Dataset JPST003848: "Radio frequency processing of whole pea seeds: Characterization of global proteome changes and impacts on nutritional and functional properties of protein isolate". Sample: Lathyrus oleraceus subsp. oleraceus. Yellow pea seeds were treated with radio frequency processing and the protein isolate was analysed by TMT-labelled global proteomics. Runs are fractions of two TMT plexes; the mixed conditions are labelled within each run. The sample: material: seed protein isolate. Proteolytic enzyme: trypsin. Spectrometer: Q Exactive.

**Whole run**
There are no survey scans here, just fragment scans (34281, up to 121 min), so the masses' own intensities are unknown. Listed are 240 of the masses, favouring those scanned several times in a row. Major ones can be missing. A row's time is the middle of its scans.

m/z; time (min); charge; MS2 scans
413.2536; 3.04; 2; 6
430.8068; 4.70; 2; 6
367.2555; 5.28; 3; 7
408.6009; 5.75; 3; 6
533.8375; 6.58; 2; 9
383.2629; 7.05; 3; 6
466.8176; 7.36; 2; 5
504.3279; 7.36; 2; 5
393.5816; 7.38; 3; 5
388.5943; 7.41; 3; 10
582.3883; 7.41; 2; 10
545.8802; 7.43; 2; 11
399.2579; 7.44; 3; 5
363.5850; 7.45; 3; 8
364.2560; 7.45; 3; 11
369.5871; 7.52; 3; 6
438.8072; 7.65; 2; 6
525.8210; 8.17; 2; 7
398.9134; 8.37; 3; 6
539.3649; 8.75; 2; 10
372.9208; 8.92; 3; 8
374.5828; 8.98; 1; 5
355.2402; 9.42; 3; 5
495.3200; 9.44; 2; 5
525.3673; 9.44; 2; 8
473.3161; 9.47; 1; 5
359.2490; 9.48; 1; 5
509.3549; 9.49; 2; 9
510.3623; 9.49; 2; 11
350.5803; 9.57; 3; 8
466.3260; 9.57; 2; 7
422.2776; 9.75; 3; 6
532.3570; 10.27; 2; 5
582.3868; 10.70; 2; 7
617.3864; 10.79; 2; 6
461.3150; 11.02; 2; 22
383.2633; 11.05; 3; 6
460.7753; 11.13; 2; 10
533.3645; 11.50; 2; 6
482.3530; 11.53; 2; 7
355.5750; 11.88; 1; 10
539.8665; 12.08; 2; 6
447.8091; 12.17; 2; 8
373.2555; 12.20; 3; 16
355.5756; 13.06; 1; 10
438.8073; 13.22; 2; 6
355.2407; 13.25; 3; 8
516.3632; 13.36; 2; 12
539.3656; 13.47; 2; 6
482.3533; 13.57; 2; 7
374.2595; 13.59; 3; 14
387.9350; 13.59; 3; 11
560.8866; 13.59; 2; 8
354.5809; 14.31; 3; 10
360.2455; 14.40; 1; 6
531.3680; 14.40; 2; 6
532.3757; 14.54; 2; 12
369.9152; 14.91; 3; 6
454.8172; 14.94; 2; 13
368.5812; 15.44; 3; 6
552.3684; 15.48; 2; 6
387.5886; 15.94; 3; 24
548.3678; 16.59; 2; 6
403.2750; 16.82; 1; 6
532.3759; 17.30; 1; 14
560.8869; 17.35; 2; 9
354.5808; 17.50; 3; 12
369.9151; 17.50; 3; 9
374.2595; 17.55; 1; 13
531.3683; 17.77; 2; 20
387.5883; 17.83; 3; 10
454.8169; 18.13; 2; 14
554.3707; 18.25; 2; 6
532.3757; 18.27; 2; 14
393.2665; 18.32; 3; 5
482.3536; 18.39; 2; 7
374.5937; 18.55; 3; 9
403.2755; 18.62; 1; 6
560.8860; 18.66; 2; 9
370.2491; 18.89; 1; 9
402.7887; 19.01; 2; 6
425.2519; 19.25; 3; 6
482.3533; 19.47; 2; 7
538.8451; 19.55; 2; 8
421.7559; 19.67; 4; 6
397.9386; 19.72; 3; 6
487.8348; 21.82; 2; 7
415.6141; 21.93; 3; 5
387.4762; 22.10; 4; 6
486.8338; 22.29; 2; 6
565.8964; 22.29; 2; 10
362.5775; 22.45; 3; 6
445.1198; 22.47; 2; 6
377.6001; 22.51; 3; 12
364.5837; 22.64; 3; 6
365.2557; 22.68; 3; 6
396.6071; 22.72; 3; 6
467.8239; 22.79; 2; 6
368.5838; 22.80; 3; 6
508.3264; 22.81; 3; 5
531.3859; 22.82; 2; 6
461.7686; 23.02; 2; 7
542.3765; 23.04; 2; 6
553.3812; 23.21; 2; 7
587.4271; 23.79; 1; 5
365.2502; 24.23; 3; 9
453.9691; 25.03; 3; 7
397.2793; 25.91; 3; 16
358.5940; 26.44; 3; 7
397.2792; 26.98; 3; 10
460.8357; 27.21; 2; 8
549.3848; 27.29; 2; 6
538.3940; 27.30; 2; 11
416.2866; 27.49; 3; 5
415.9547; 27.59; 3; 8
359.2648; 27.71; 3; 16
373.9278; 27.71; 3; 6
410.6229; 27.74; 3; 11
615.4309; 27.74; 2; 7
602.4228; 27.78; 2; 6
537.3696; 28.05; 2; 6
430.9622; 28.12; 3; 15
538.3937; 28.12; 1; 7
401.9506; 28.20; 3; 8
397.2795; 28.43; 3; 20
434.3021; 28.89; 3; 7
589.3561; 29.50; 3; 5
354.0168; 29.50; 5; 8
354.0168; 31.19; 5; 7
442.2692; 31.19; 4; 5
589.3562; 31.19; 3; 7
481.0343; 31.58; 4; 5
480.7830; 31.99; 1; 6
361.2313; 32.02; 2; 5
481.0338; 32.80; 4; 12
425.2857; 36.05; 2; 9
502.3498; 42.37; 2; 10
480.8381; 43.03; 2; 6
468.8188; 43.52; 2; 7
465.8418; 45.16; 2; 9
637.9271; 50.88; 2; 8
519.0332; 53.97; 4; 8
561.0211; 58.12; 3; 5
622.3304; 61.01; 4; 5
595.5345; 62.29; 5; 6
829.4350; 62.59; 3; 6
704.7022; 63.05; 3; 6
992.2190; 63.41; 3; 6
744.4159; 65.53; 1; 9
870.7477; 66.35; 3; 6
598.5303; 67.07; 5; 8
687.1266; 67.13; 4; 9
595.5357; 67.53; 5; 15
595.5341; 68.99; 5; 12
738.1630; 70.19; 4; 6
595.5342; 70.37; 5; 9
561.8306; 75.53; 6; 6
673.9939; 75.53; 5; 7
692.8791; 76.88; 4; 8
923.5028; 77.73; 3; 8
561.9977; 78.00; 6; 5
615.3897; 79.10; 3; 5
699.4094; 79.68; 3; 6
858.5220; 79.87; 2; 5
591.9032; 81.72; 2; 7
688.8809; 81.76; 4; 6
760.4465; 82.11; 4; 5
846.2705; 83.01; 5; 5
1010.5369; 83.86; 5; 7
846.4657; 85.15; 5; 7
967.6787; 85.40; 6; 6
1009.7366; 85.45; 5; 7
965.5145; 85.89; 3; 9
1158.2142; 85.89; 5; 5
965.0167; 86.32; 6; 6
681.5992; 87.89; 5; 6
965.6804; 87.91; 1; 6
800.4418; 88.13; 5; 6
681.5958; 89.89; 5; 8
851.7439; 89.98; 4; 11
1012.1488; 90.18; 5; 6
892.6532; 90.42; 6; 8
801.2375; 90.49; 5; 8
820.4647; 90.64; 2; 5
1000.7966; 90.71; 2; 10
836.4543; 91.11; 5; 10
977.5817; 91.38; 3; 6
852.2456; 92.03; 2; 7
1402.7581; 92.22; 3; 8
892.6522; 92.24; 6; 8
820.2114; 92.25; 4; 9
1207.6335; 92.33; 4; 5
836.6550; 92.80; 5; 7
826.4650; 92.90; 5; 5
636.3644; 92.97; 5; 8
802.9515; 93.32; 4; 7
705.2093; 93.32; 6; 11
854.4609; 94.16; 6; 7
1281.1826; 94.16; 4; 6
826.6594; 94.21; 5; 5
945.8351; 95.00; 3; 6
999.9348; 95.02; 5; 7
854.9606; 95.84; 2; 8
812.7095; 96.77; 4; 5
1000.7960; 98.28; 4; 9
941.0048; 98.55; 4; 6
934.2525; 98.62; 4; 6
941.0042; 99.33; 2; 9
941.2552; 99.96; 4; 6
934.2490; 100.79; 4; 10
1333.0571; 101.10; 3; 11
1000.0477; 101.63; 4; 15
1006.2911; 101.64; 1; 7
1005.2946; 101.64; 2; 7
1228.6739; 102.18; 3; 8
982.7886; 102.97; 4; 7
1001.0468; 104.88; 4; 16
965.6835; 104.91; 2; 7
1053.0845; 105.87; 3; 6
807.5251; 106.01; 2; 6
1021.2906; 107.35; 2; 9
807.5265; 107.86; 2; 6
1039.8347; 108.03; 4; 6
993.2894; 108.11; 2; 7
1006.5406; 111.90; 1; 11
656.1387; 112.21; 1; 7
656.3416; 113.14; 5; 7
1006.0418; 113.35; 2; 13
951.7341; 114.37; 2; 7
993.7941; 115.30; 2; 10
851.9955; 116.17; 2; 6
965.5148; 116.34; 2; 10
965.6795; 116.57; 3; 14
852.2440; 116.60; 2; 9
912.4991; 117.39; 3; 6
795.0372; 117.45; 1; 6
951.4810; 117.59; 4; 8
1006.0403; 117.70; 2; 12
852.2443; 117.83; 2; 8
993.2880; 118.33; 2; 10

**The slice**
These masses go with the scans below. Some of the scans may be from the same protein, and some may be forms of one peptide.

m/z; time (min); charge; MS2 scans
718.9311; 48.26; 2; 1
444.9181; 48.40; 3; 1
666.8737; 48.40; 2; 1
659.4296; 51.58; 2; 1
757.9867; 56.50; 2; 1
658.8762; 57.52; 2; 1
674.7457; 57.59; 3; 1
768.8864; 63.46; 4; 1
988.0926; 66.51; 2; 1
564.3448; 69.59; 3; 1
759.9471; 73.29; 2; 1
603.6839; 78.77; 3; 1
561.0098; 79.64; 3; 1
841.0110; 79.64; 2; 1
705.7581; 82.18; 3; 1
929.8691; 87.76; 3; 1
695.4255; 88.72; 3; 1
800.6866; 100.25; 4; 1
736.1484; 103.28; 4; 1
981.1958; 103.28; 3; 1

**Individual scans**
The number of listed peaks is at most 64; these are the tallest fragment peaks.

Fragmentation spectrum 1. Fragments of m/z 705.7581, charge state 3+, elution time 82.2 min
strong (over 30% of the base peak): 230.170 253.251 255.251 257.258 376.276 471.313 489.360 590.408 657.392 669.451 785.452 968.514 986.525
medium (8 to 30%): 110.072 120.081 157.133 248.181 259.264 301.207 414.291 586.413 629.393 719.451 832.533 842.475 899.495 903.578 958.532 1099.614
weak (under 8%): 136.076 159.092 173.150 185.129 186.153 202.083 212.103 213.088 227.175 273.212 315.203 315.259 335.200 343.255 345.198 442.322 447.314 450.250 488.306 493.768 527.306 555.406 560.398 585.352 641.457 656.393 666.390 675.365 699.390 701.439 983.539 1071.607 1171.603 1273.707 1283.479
Matched peaks: {"376.28": "y1+", "489.36": "y2+", "590.41": "y3+", "719.45": "y4+", "832.53": "y5+", "903.58": "y6+", "301.21": "b1+", "414.29": "b2+", "471.31": "b3+", "657.39": "b4+", "785.45": "b5+", "842.48": "b6+", "899.50": "b7+", "986.53": "b8+", "1099.61": "b9+", "701.44": "y4-H2O+", "968.51": "b8-H2O+", "273.21": "a1+", "629.39": "a4+", "958.53": "a8+", "157.13": "internal LA-CO", "185.13": "internal LA", "202.08": "internal GGS", "227.18": "internal IL", "159.09": "imm W", "230.17": "intact tag"}
Peptide call: (+229.16)-AIGWQGGSILALETLK(+229.16) (confidence 99%)

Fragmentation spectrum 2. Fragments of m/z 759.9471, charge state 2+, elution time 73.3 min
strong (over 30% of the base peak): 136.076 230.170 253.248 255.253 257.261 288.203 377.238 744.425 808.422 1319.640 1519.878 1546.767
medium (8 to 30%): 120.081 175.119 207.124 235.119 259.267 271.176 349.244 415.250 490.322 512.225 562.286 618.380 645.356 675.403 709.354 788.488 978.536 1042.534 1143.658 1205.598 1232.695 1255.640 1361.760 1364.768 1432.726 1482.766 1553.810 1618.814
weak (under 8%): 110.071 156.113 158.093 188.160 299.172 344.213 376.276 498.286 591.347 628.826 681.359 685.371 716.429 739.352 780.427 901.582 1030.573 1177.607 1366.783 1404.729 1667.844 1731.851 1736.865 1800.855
Matched peaks: {"175.12": "y1+", "288.20": "y2+", "377.24": "b1+", "490.32": "b2+", "618.38": "b3+", "675.40": "b4+", "788.49": "b5+", "158.09": "y1-NH3+", "271.18": "y2-NH3+", "349.24": "a1+", "299.17": "internal LQG", "120.08": "imm F", "230.17": "intact tag"}
Peptide call: (+229.16)-FLQGLLTNDIR (confidence 99%)

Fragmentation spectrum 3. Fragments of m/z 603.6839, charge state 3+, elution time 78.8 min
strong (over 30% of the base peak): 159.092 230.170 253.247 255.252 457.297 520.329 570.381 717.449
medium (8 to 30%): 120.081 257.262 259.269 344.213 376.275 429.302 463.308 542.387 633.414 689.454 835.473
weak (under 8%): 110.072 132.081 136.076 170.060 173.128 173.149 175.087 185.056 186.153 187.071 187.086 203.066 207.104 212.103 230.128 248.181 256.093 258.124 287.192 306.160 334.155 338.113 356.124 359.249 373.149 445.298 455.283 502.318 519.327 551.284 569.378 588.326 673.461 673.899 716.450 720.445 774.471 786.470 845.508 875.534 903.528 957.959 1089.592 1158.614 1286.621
Matched peaks: {"376.28": "y1+", "463.31": "y2+", "520.33": "y3+", "633.41": "y4+", "720.45": "y5+", "835.47": "y6+", "287.19": "b1+", "344.21": "b2+", "457.30": "b3+", "570.38": "b4+", "717.45": "b5+", "903.53": "b6+", "1089.59": "b8+", "359.25": "y1-NH3+", "445.30": "y2-H2O+", "502.32": "y3-H2O+", "1158.61": "b9-H2O+", "429.30": "a3+", "542.39": "a4+", "689.45": "a5+", "875.53": "a6+", "185.06": "internal DS-H2O", "187.07": "internal AD", "203.07": "internal DS", "230.13": "internal WA-CO", "258.12": "internal WA", "306.16": "internal FW-CO", "334.16": "internal FW", "373.15": "internal WAD", "120.08": "imm F", "159.09": "imm W", "230.17": "intact tag"}
Peptide call: (+229.16)-GGLIFWADSLGSK(+229.16) (confidence 80%); else (+229.16)-GGIIFWADSLGSK(+229.16) (confidence 20%)
These differ only by I and L, which have the same mass.

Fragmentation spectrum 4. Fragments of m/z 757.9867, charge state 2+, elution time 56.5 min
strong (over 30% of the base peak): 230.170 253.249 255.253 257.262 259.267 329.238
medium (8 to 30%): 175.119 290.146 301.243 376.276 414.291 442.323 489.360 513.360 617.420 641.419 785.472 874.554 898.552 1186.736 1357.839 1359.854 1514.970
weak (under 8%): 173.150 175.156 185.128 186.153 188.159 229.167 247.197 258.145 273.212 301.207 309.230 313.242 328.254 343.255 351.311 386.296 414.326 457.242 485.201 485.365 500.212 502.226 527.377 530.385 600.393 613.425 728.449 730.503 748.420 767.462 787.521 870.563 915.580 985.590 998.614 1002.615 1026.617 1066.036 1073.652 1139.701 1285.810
Matched peaks: {"376.28": "y1+", "489.36": "y2+", "617.42": "y3+", "730.50": "y4+", "787.52": "y5+", "874.55": "y6+", "1002.62": "y7+", "1073.65": "y8+", "1186.74": "y9+", "329.24": "b1+", "442.32": "b2+", "513.36": "b3+", "641.42": "b4+", "728.45": "b5+", "785.47": "b6+", "898.55": "b7+", "1026.62": "b8+", "1139.70": "b9+", "600.39": "y3-NH3+", "985.59": "y7-NH3+", "767.46": "b6-H2O+", "301.24": "a1+", "414.33": "a2+", "485.37": "a3+", "613.43": "a4+", "870.56": "a7+", "998.61": "a8+", "1514.97": "precursor+", "258.15": "internal SGL", "230.17": "intact tag"}
Peptide call: (+229.16)-VLAQSGLQLK(+229.16) (confidence 99%)

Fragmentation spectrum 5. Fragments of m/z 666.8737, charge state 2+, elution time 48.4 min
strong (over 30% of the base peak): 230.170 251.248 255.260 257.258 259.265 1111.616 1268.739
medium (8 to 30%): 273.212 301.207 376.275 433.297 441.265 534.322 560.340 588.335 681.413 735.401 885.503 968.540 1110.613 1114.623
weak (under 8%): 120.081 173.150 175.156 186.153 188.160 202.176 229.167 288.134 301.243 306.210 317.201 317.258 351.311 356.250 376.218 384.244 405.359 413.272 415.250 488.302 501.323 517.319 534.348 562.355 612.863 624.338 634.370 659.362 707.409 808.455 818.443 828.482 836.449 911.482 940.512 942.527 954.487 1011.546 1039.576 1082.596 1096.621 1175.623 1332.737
Matched peaks: {"376.28": "y1+", "433.30": "y2+", "534.35": "y3+", "681.41": "y4+", "828.48": "y5+", "885.50": "y6+", "301.21": "b1+", "517.32": "y3-NH3+", "968.54": "y7-CH4SO+", "384.24": "b2-CH4SO+", "441.27": "b3-CH4SO+", "588.34": "b4-CH4SO+", "735.40": "b5-CH4SO+", "836.45": "b6-CH4SO+", "273.21": "a1+", "1332.74": "precursor+", "120.08": "imm F", "230.17": "intact tag"}
Peptide call: (+229.16)-AM(+15.99)GFFTGK(+229.16) (confidence 99%)

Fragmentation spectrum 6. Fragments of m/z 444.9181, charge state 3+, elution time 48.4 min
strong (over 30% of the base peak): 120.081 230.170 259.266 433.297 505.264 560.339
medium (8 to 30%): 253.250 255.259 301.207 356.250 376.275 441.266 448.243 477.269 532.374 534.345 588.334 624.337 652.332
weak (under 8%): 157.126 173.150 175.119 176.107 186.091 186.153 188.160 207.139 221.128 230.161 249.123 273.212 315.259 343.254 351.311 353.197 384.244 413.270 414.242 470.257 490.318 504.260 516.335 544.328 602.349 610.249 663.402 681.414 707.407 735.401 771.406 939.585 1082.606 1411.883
The same neutral mass as scan 5, in a different charge state and at about the same time. The peaks in common include that scan's b1+, y1+, y2+, y3+ and y4+.
Matched peaks: {"376.28": "y1+", "433.30": "y2+", "534.35": "y3+", "681.41": "y4+", "301.21": "b1+", "448.24": "b2+", "505.26": "b3+", "652.33": "b4+", "516.34": "y3-H2O+", "663.40": "y4-H2O+", "384.24": "b2-CH4SO+", "441.27": "b3-CH4SO+", "588.33": "b4-CH4SO+", "735.40": "b5-CH4SO+", "273.21": "a1+", "477.27": "a3+", "624.34": "a4+", "221.13": "internal FT-CO", "249.12": "internal FT", "120.08": "imm F", "230.17": "intact tag"}
Peptide call: (+229.16)-AM(+15.99)GFFTGK(+229.16) (confidence 99%)

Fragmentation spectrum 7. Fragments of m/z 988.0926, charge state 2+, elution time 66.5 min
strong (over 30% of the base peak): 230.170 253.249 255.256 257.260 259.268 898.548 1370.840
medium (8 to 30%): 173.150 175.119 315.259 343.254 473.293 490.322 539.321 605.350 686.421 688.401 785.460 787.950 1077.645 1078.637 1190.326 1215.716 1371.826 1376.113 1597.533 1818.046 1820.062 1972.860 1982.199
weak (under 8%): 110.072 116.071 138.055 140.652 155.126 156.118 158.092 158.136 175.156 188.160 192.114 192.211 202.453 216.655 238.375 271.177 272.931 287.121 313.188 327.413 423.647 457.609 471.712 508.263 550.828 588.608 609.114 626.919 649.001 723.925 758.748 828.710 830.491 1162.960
Matched peaks: {"175.12": "y1+", "785.46": "y8+", "898.55": "y9+", "1370.84": "y11+", "343.25": "b1+", "490.32": "b2+", "605.35": "b3+", "1077.65": "b5+", "688.40": "b8++", "723.93": "b9++", "787.95": "b11++", "158.09": "y1-NH3+", "271.18": "y2-NH3+", "315.26": "a1+", "313.19": "internal AAGL", "230.17": "intact tag"}
Peptide call: (+229.16)-IFDK(+229.16)DIGQAAGLLR (confidence 99%)

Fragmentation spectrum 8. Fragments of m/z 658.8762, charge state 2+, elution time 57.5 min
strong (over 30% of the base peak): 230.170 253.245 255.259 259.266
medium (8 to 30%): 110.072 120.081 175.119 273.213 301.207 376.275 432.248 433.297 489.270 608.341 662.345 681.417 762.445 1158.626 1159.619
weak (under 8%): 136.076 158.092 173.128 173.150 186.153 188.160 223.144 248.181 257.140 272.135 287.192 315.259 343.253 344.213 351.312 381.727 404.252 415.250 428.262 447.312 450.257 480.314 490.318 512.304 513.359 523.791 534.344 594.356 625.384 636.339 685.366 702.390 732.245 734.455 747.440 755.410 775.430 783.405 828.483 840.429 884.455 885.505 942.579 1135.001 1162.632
Relative to scan 6, this peptide measures about 15.99 Da lighter. Shared peaks include scan 6's b1+, y1+, y2+, y3+ and y4+. Shifted by that mass: scan 6's b2+ to 432.25, b3+ to 489.27, b4+ to 636.34.
Matched peaks: {"376.28": "y1+", "433.30": "y2+", "534.34": "y3+", "681.42": "y4+", "828.48": "y5+", "885.51": "y6+", "301.21": "b1+", "432.25": "b2+", "489.27": "b3+", "636.34": "b4+", "783.41": "b5+", "884.46": "b6+", "273.21": "a1+", "404.25": "a2+", "608.34": "a4+", "755.41": "a5+", "120.08": "imm F", "230.17": "intact tag"}
Peptide call: (+229.16)-AMGFFTGK(+229.16) (confidence 99%)

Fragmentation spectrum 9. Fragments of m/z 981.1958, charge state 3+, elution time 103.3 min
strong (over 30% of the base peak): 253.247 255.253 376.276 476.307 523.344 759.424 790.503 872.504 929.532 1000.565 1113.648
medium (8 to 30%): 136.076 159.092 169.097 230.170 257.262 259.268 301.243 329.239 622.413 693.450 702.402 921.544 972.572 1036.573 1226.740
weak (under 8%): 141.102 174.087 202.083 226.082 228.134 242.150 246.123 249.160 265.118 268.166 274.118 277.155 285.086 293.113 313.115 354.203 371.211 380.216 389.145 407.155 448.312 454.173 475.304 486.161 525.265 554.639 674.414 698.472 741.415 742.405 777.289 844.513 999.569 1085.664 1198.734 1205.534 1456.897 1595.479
Matched peaks: {"376.28": "y1+", "523.34": "y2+", "622.41": "y3+", "693.45": "y4+", "790.50": "y5+", "921.54": "y6+", "1036.57": "y7+", "329.24": "b1+", "476.31": "b2+", "702.40": "b4+", "759.42": "b5+", "872.50": "b6+", "929.53": "b7+", "1000.57": "b8+", "1113.65": "b9+", "1226.74": "b10+", "741.42": "b5-H2O+", "301.24": "a1+", "448.31": "a2+", "844.51": "a6+", "972.57": "a8+", "1198.73": "a10+", "141.10": "internal PA-CO", "169.10": "internal PA", "174.09": "internal NS-CO", "202.08": "internal NS", "228.13": "internal GLG", "242.15": "internal LGA", "246.12": "internal SW-CO", "249.16": "internal IY-CO", "265.12": "internal YE-CO", "268.17": "internal PAV", "274.12": "internal SW", "277.16": "internal IY", "293.11": "internal YE", "389.15": "internal SWD", "407.16": "internal YEN", "525.27": "internal PEGLGA", "136.08": "imm Y", "159.09": "imm W", "230.17": "intact tag"}
Peptide call: (+229.16)-VFPEGLGALIYENSWDMPAVFK(+229.16) (confidence 99%)

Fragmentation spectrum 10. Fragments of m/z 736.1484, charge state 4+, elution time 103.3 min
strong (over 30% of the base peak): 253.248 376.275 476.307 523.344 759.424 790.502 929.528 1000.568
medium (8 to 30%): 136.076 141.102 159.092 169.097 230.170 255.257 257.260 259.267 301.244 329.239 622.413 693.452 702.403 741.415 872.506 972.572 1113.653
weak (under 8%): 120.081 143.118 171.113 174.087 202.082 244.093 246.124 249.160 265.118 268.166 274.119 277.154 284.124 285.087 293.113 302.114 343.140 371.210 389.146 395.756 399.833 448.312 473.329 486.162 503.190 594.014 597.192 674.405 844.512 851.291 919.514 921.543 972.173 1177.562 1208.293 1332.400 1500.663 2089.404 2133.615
Same neutral mass as scan 9, in a different charge state and at about the same time. Recurring here: scan 9's b8+, b9+, y1+, y2+, y3+, y4+, y5+ and y6+.
Matched peaks: {"376.28": "y1+", "523.34": "y2+", "622.41": "y3+", "693.45": "y4+", "790.50": "y5+", "395.76": "y5++", "921.54": "y6+", "329.24": "b1+", "476.31": "b2+", "702.40": "b4+", "759.42": "b5+", "872.51": "b6+", "929.53": "b7+", "1000.57": "b8+", "1113.65": "b9+", "741.42": "b5-H2O+", "301.24": "a1+", "448.31": "a2+", "674.41": "a4+", "844.51": "a6+", "972.57": "a8+", "141.10": "internal PA-CO", "143.12": "internal GL-CO", "169.10": "internal PA", "171.11": "internal GL", "174.09": "internal NS-CO", "202.08": "internal NS", "244.09": "internal EN", "246.12": "internal SW-CO", "249.16": "internal IY-CO", "265.12": "internal YE-CO", "268.17": "internal PAV", "274.12": "internal SW", "277.15": "internal IY", "284.12": "internal PEG", "293.11": "internal YE", "302.11": "internal WD", "389.15": "internal SWD", "503.19": "internal NSWD", "120.08": "imm F", "136.08": "imm Y", "159.09": "imm W", "230.17": "intact tag"}
Peptide call: (+229.16)-VFPEGLGALIYENSWDMPAVFK(+229.16) (confidence 99%)

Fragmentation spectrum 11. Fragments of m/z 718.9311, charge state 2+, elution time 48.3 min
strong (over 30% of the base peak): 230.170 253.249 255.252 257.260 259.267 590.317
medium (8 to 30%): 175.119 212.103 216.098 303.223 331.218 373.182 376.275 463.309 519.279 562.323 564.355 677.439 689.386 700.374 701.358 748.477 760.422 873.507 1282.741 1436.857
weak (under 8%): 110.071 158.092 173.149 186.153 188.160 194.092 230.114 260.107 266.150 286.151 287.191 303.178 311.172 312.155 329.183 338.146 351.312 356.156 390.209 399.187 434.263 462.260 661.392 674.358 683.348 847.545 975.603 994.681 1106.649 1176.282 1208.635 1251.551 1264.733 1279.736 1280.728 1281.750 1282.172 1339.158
Matched peaks: {"376.28": "y1+", "463.31": "y2+", "564.36": "y3+", "677.44": "y4+", "748.48": "y5+", "847.55": "y6+", "975.60": "y8+", "1106.65": "y9+", "331.22": "b1+", "462.26": "b2+", "519.28": "b3+", "590.32": "b4+", "689.39": "b5+", "760.42": "b6+", "873.51": "b7+", "303.22": "a1+", "434.26": "a2+", "562.32": "a4+", "661.39": "a5+", "1436.86": "precursor+", "260.11": "internal MGA", "230.17": "intact tag"}
Peptide call: (+229.16)-TMGAVALTSK(+229.16) (confidence 99%)

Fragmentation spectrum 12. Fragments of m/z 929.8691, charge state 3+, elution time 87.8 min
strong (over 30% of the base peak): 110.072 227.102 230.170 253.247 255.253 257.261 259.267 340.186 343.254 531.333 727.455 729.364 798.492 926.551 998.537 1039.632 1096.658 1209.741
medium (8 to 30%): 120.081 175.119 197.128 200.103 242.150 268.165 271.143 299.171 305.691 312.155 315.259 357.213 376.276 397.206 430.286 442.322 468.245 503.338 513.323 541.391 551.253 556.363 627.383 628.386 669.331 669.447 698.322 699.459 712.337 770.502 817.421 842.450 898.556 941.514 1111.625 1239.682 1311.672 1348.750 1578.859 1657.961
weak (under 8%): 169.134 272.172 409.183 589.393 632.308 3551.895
Matched peaks: {"175.12": "y1+", "632.31": "y7+", "729.36": "y8+", "842.45": "y9+", "941.51": "y10+", "998.54": "y11+", "1111.63": "y12+", "1239.68": "y13+", "1578.86": "y16+", "343.25": "b1+", "430.29": "b2+", "531.33": "b3+", "628.39": "b4+", "727.46": "b5+", "798.49": "b6+", "926.55": "b7+", "1039.63": "b8+", "1096.66": "b9+", "1209.74": "b10+", "712.34": "y8-NH3+", "513.32": "b3-H2O+", "315.26": "a1+", "503.34": "a3+", "699.46": "a5+", "770.50": "a6+", "898.56": "a7+", "169.13": "internal PV-CO", "197.13": "internal PV", "200.10": "internal AQ", "227.10": "internal PE", "242.15": "internal QL", "268.17": "internal PVA", "299.17": "internal VAQ", "340.19": "internal LPE", "397.21": "internal GLPE", "468.25": "internal PELQ", "230.17": "intact tag"}
Peptide call: (+229.16)-ISTPVAQLGLPELQLGVIPGGGGTQR (confidence 99%)

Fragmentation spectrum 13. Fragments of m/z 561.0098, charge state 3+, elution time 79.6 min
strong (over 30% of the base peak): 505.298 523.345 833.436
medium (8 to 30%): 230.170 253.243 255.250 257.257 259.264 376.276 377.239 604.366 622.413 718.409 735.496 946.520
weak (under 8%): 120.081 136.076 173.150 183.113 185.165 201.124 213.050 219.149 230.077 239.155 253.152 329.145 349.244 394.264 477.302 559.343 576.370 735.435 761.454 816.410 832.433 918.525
Matched peaks: {"376.28": "y1+", "523.35": "y2+", "622.41": "y3+", "735.50": "y4+", "377.24": "b1+", "505.30": "b2+", "604.37": "b3+", "718.41": "b4+", "833.44": "b5+", "946.52": "b6+", "816.41": "b5-NH3+", "349.24": "a1+", "477.30": "a2+", "576.37": "a3+", "918.53": "a6+", "230.08": "internal ND", "329.15": "internal VND", "120.08": "imm F", "230.17": "intact tag"}
Peptide call: (+229.16)-FQVNDILVFK(+229.16) (confidence 99%)

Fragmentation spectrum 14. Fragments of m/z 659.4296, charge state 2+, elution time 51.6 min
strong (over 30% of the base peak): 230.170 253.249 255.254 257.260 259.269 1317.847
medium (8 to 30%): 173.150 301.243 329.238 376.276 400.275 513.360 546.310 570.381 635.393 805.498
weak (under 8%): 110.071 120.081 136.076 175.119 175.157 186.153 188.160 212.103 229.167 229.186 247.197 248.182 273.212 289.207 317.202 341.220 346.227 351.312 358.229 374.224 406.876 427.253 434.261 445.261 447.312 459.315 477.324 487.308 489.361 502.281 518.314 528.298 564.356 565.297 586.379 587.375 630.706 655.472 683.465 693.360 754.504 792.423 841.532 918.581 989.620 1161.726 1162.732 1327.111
Matched peaks: {"376.28": "y1+", "477.32": "y2+", "564.36": "y3+", "635.39": "y4+", "805.50": "y6+", "918.58": "y7+", "989.62": "y8+", "329.24": "b1+", "400.28": "b2+", "513.36": "b3+", "570.38": "b4+", "683.47": "b5+", "754.50": "b6+", "841.53": "b7+", "459.32": "y2-H2O+", "301.24": "a1+", "655.47": "a5+", "1317.85": "precursor+", "230.17": "intact tag"}
Peptide call: (+229.16)-VALGLASTK(+229.16) (confidence 99%)

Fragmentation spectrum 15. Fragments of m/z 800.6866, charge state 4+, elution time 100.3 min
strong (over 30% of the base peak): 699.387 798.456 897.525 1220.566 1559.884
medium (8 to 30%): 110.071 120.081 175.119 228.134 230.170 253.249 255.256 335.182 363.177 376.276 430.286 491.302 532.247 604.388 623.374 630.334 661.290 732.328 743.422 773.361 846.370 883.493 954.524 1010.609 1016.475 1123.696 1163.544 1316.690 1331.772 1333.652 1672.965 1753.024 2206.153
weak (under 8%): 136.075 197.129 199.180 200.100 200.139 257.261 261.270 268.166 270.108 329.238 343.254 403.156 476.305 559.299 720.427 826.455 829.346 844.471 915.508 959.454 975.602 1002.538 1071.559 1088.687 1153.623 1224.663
Matched peaks: {"376.28": "y1+", "491.30": "y2+", "604.39": "y3+", "329.24": "b1+", "476.31": "b2+", "623.37": "b3+", "720.43": "b4+", "883.49": "b5+", "954.52": "b6+", "1153.62": "b8+", "1224.66": "b9+", "2206.15": "b18+", "110.07": "imm H", "120.08": "imm F", "136.08": "imm Y", "230.17": "intact tag"}
Peptide call: (+229.16)-VFFPYAQAAIFLVEHGADVYQIDK(+229.16) (confidence 99%)

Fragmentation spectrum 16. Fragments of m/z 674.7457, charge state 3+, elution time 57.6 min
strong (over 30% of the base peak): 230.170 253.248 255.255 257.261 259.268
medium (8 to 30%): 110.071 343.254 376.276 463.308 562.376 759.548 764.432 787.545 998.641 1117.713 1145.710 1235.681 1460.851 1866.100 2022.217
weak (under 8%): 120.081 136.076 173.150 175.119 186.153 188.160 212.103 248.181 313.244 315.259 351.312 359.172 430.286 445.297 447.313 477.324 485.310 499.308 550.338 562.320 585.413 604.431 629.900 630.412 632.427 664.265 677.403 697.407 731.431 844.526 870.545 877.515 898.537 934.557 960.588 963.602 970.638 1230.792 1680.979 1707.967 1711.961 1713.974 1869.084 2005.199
Matched peaks: {"376.28": "y1+", "463.31": "y2+", "562.38": "y3+", "677.40": "y4+", "764.43": "y5+", "877.52": "y6+", "1235.68": "y9+", "343.25": "b1+", "430.29": "b2+", "787.55": "b3+", "998.64": "b5+", "1145.71": "b6+", "629.90": "b7++", "1460.85": "b9+", "445.30": "y2-H2O+", "315.26": "a1+", "759.55": "a3+", "1117.71": "a6+", "2022.22": "precursor+", "359.17": "internal PNF", "120.08": "imm F", "230.17": "intact tag"}
Peptide call: (+229.16)-ISK(+229.16)PNFLSDVSK(+229.16) (confidence 99%)

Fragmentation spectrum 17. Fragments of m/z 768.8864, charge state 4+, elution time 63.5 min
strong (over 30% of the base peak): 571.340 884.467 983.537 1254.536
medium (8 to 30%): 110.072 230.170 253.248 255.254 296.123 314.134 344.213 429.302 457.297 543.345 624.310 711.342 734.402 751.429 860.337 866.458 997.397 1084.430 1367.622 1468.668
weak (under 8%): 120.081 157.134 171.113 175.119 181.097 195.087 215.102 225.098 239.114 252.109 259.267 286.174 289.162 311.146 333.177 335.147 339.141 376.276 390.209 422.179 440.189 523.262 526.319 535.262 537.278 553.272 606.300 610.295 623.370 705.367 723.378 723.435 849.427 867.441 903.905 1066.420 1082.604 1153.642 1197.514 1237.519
Matched peaks: {"175.12": "y1+", "289.16": "y2+", "390.21": "y3+", "537.28": "y4+", "624.31": "y5+", "711.34": "y6+", "860.34": "y7+", "997.40": "y8+", "1084.43": "y9+", "1197.51": "y10+", "1254.54": "y11+", "1367.62": "y12+", "1468.67": "y13+", "903.91": "y17++", "344.21": "b1+", "457.30": "b2+", "571.34": "b3+", "884.47": "b6+", "983.54": "b7+", "1082.60": "b8+", "1153.64": "b9+", "606.30": "y5-H2O+", "1066.42": "y9-H2O+", "1237.52": "y11-NH3+", "751.43": "b5-H2O+", "866.46": "b6-H2O+", "867.44": "b6-NH3+", "429.30": "a2+", "543.35": "a3+", "171.11": "internal VA", "195.09": "internal GH", "215.10": "internal DV", "225.10": "internal SH", "239.11": "internal HT", "252.11": "internal GGH", "296.12": "internal PTD-H2O", "314.13": "internal PTD", "339.14": "internal SGGH", "110.07": "imm H", "120.08": "imm F", "230.17": "intact tag"}
Peptide call: [+229.1629]-NLNPTDVVALSGGHTIGISHC[+45.9877]SSFTNR (confidence 90%)

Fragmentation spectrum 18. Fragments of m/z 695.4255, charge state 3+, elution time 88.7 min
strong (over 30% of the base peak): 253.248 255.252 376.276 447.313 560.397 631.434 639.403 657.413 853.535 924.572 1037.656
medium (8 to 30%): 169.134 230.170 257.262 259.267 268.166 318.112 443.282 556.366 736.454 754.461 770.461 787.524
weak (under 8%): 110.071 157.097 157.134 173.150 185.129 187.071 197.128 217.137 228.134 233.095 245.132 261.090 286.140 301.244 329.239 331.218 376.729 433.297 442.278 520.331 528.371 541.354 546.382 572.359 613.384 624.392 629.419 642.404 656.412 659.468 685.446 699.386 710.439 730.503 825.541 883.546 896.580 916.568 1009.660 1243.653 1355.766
Matched peaks: {"376.28": "y1+", "447.31": "y2+", "560.40": "y3+", "631.43": "y4+", "730.50": "y5+", "787.52": "y6+", "916.57": "y7+", "329.24": "b1+", "443.28": "b2+", "556.37": "b3+", "657.41": "b4+", "754.46": "b5+", "853.54": "b6+", "924.57": "b7+", "1037.66": "b8+", "639.40": "b4-H2O+", "736.45": "b5-H2O+", "301.24": "a1+", "528.37": "a3+", "629.42": "a4+", "825.54": "a6+", "896.58": "a7+", "1009.66": "a8+", "157.10": "internal GV", "157.13": "internal AL-CO", "169.13": "internal PV-CO", "185.13": "internal AL", "187.07": "internal EG", "197.13": "internal PV", "217.14": "internal LM-CO", "228.13": "internal NL", "233.10": "internal ME-CO", "245.13": "internal LM", "261.09": "internal ME", "268.17": "internal PVA", "286.14": "internal EGV", "318.11": "internal MEG", "230.17": "intact tag"}
Peptide call: (+229.16)-VNLTPVALMEGVALAK(+229.16) (confidence 99%)

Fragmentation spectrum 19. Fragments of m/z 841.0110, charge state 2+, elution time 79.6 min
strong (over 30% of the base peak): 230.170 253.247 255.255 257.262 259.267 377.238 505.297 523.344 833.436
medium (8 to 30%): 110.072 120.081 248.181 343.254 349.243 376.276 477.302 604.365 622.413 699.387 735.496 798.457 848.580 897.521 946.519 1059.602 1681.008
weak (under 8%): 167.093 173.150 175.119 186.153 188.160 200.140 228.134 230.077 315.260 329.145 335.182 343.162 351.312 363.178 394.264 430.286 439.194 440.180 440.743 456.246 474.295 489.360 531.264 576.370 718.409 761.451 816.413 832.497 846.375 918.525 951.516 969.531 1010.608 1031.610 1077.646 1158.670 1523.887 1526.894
The same neutral mass as scan 13, at another charge and at about the same time. Recurring here: that scan's b3+, b4+, b5+, b6+, y1+, y2+, y3+ and y4+.
Matched peaks: {"376.28": "y1+", "523.34": "y2+", "622.41": "y3+", "735.50": "y4+", "848.58": "y5+", "1077.65": "y7+", "377.24": "b1+", "505.30": "b2+", "604.37": "b3+", "718.41": "b4+", "833.44": "b5+", "946.52": "b6+", "1059.60": "b7+", "1158.67": "b8+", "816.41": "b5-NH3+", "349.24": "a1+", "477.30": "a2+", "576.37": "a3+", "918.53": "a6+", "1031.61": "a7+", "832.50": "precursor-NH3++", "1681.01": "precursor+", "329.15": "internal VND", "343.16": "internal NDI", "456.25": "internal NDIL", "120.08": "imm F", "230.17": "intact tag"}
Peptide call: (+229.16)-FQVNDILVFK(+229.16) (confidence 99%)

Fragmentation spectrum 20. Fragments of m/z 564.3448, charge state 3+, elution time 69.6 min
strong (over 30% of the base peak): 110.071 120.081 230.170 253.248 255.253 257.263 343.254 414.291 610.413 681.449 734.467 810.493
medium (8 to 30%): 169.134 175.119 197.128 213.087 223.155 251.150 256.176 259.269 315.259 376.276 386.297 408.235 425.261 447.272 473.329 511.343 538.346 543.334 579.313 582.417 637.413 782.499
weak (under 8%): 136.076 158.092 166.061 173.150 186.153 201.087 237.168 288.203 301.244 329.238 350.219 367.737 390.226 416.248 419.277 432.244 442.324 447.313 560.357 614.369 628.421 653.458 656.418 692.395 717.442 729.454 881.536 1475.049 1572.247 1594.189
Matched peaks: {"175.12": "y1+", "288.20": "y2+", "425.26": "y3+", "538.35": "y4+", "637.41": "y5+", "734.47": "y6+", "367.74": "y6++", "881.54": "y7+", "343.25": "b1+", "414.29": "b2+", "511.34": "b3+", "610.41": "b4+", "681.45": "b5+", "810.49": "b6+", "158.09": "y1-NH3+", "408.24": "y3-NH3+", "717.44": "y6-NH3+", "315.26": "a1+", "386.30": "a2+", "582.42": "a4+", "653.46": "a5+", "782.50": "a6+", "169.13": "internal PV-CO", "197.13": "internal PV", "201.09": "internal AE", "223.16": "internal LH-CO", "251.15": "internal LH", "350.22": "internal VLH", "447.27": "internal PVLH", "560.36": "internal PVLHL", "110.07": "imm H", "120.08": "imm F", "230.17": "intact tag"}
Peptide call: (+229.16)-LAPVAEFPVLHLR (confidence 99%)

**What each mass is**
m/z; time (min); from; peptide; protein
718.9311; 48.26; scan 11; (+229.16)-TMGAVALTSK(+229.16); acetylornithine transaminase (A0A9D5B529)
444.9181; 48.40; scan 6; (+229.16)-AM(+15.99)GFFTGK(+229.16); Late embryogenesis abundant protein ECP63-like domain-containing protein (A0A9D4XRX4)
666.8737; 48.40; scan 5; (+229.16)-AM(+15.99)GFFTGK(+229.16); Late embryogenesis abundant protein ECP63-like domain-containing protein (A0A9D4XRX4)
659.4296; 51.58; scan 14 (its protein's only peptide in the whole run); (+229.16)-VALGLASTK(+229.16); SKI-interacting protein SKIP SNW domain-containing protein (A0A9D4W295) (rests on one peptide)
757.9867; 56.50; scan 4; (+229.16)-VLAQSGLQLK(+229.16); phosphoribosylformylglycinamidine cyclo-ligase (A0A9D4VI99)
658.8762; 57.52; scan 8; (+229.16)-AMGFFTGK(+229.16); Late embryogenesis abundant protein ECP63-like domain-containing protein (A0A9D4XRX4)
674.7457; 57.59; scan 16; (+229.16)-ISK(+229.16)PNFLSDVSK(+229.16); acetylornithine transaminase (A0A9D5B529)
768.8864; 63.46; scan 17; [+229.1629]-NLNPTDVVALSGGHTIGISHC[+45.9877]SSFTNR; Peroxidase (A0A9D4WDI6)
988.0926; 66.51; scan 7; (+229.16)-IFDK(+229.16)DIGQAAGLLR; Peroxidase (A0A9D4WDI6)
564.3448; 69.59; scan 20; (+229.16)-LAPVAEFPVLHLR; DnaJ sub C grv2 (A0A9D5APA3)
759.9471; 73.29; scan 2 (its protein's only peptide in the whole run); (+229.16)-FLQGLLTNDIR; CAF17 C-terminal domain-containing protein (A0A9D5GW63) (rests on one peptide)
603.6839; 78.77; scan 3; (+229.16)-GGLIFWADSLGSK(+229.16) (I or L uncertain); Peroxisomal fatty acid beta-oxidation multifunctional protein mfp2 (A0A9D5GZ09)
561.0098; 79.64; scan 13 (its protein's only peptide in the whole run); (+229.16)-FQVNDILVFK(+229.16); Phytocyanin domain-containing protein (A0A9D4X463) (rests on one peptide)
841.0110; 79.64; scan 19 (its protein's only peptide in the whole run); (+229.16)-FQVNDILVFK(+229.16); Phytocyanin domain-containing protein (A0A9D4X463) (rests on one peptide)
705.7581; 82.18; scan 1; (+229.16)-AIGWQGGSILALETLK(+229.16); DnaJ sub C grv2 (A0A9D5APA3)
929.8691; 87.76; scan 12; (+229.16)-ISTPVAQLGLPELQLGVIPGGGGTQR; Peroxisomal fatty acid beta-oxidation multifunctional protein mfp2 (A0A9D5GZ09)
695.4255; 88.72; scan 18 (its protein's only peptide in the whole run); (+229.16)-VNLTPVALMEGVALAK(+229.16); GR (rests on one peptide)
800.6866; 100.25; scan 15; (+229.16)-VFFPYAQAAIFLVEHGADVYQIDK(+229.16); Peroxisomal fatty acid beta-oxidation multifunctional protein mfp2 (A0A9D5GZ09)
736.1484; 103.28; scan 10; (+229.16)-VFPEGLGALIYENSWDMPAVFK(+229.16); phosphoribosylformylglycinamidine cyclo-ligase (A0A9D4VI99)
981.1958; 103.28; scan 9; (+229.16)-VFPEGLGALIYENSWDMPAVFK(+229.16); phosphoribosylformylglycinamidine cyclo-ligase (A0A9D4VI99)

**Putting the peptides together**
- Scans 1 and 20: 2 peptides of DnaJ sub C grv2 (KIW84_041460, A0A9D5APA3). These scans cover residues 183-195 and 2504-2519 of its 2668 residues.
- Scans 3, 12 and 15: 3 peptides of Peroxisomal fatty acid beta-oxidation multifunctional protein mfp2 (KIW84_014301, A0A9D5GZ09). These scans cover residues 125-150, 498-521 and 666-678 of its 722 residues.
- Scans 4, 9 and 10: 2 peptides of phosphoribosylformylglycinamidine cyclo-ligase (KIW84_071247, A0A9D4VI99). These scans cover residues 250-259 and 311-332 of its 392 residues.
- Scans 7 and 17: 2 peptides of Peroxidase (KIW84_065152, A0A9D4WDI6). These scans cover residues 59-72 and 192-218 of its 352 residues.
- Scans 11 and 16: 2 peptides of acetylornithine transaminase (KIW84_034826, A0A9D5B529). These scans cover residues 207-216 and 365-376 of its 469 residues.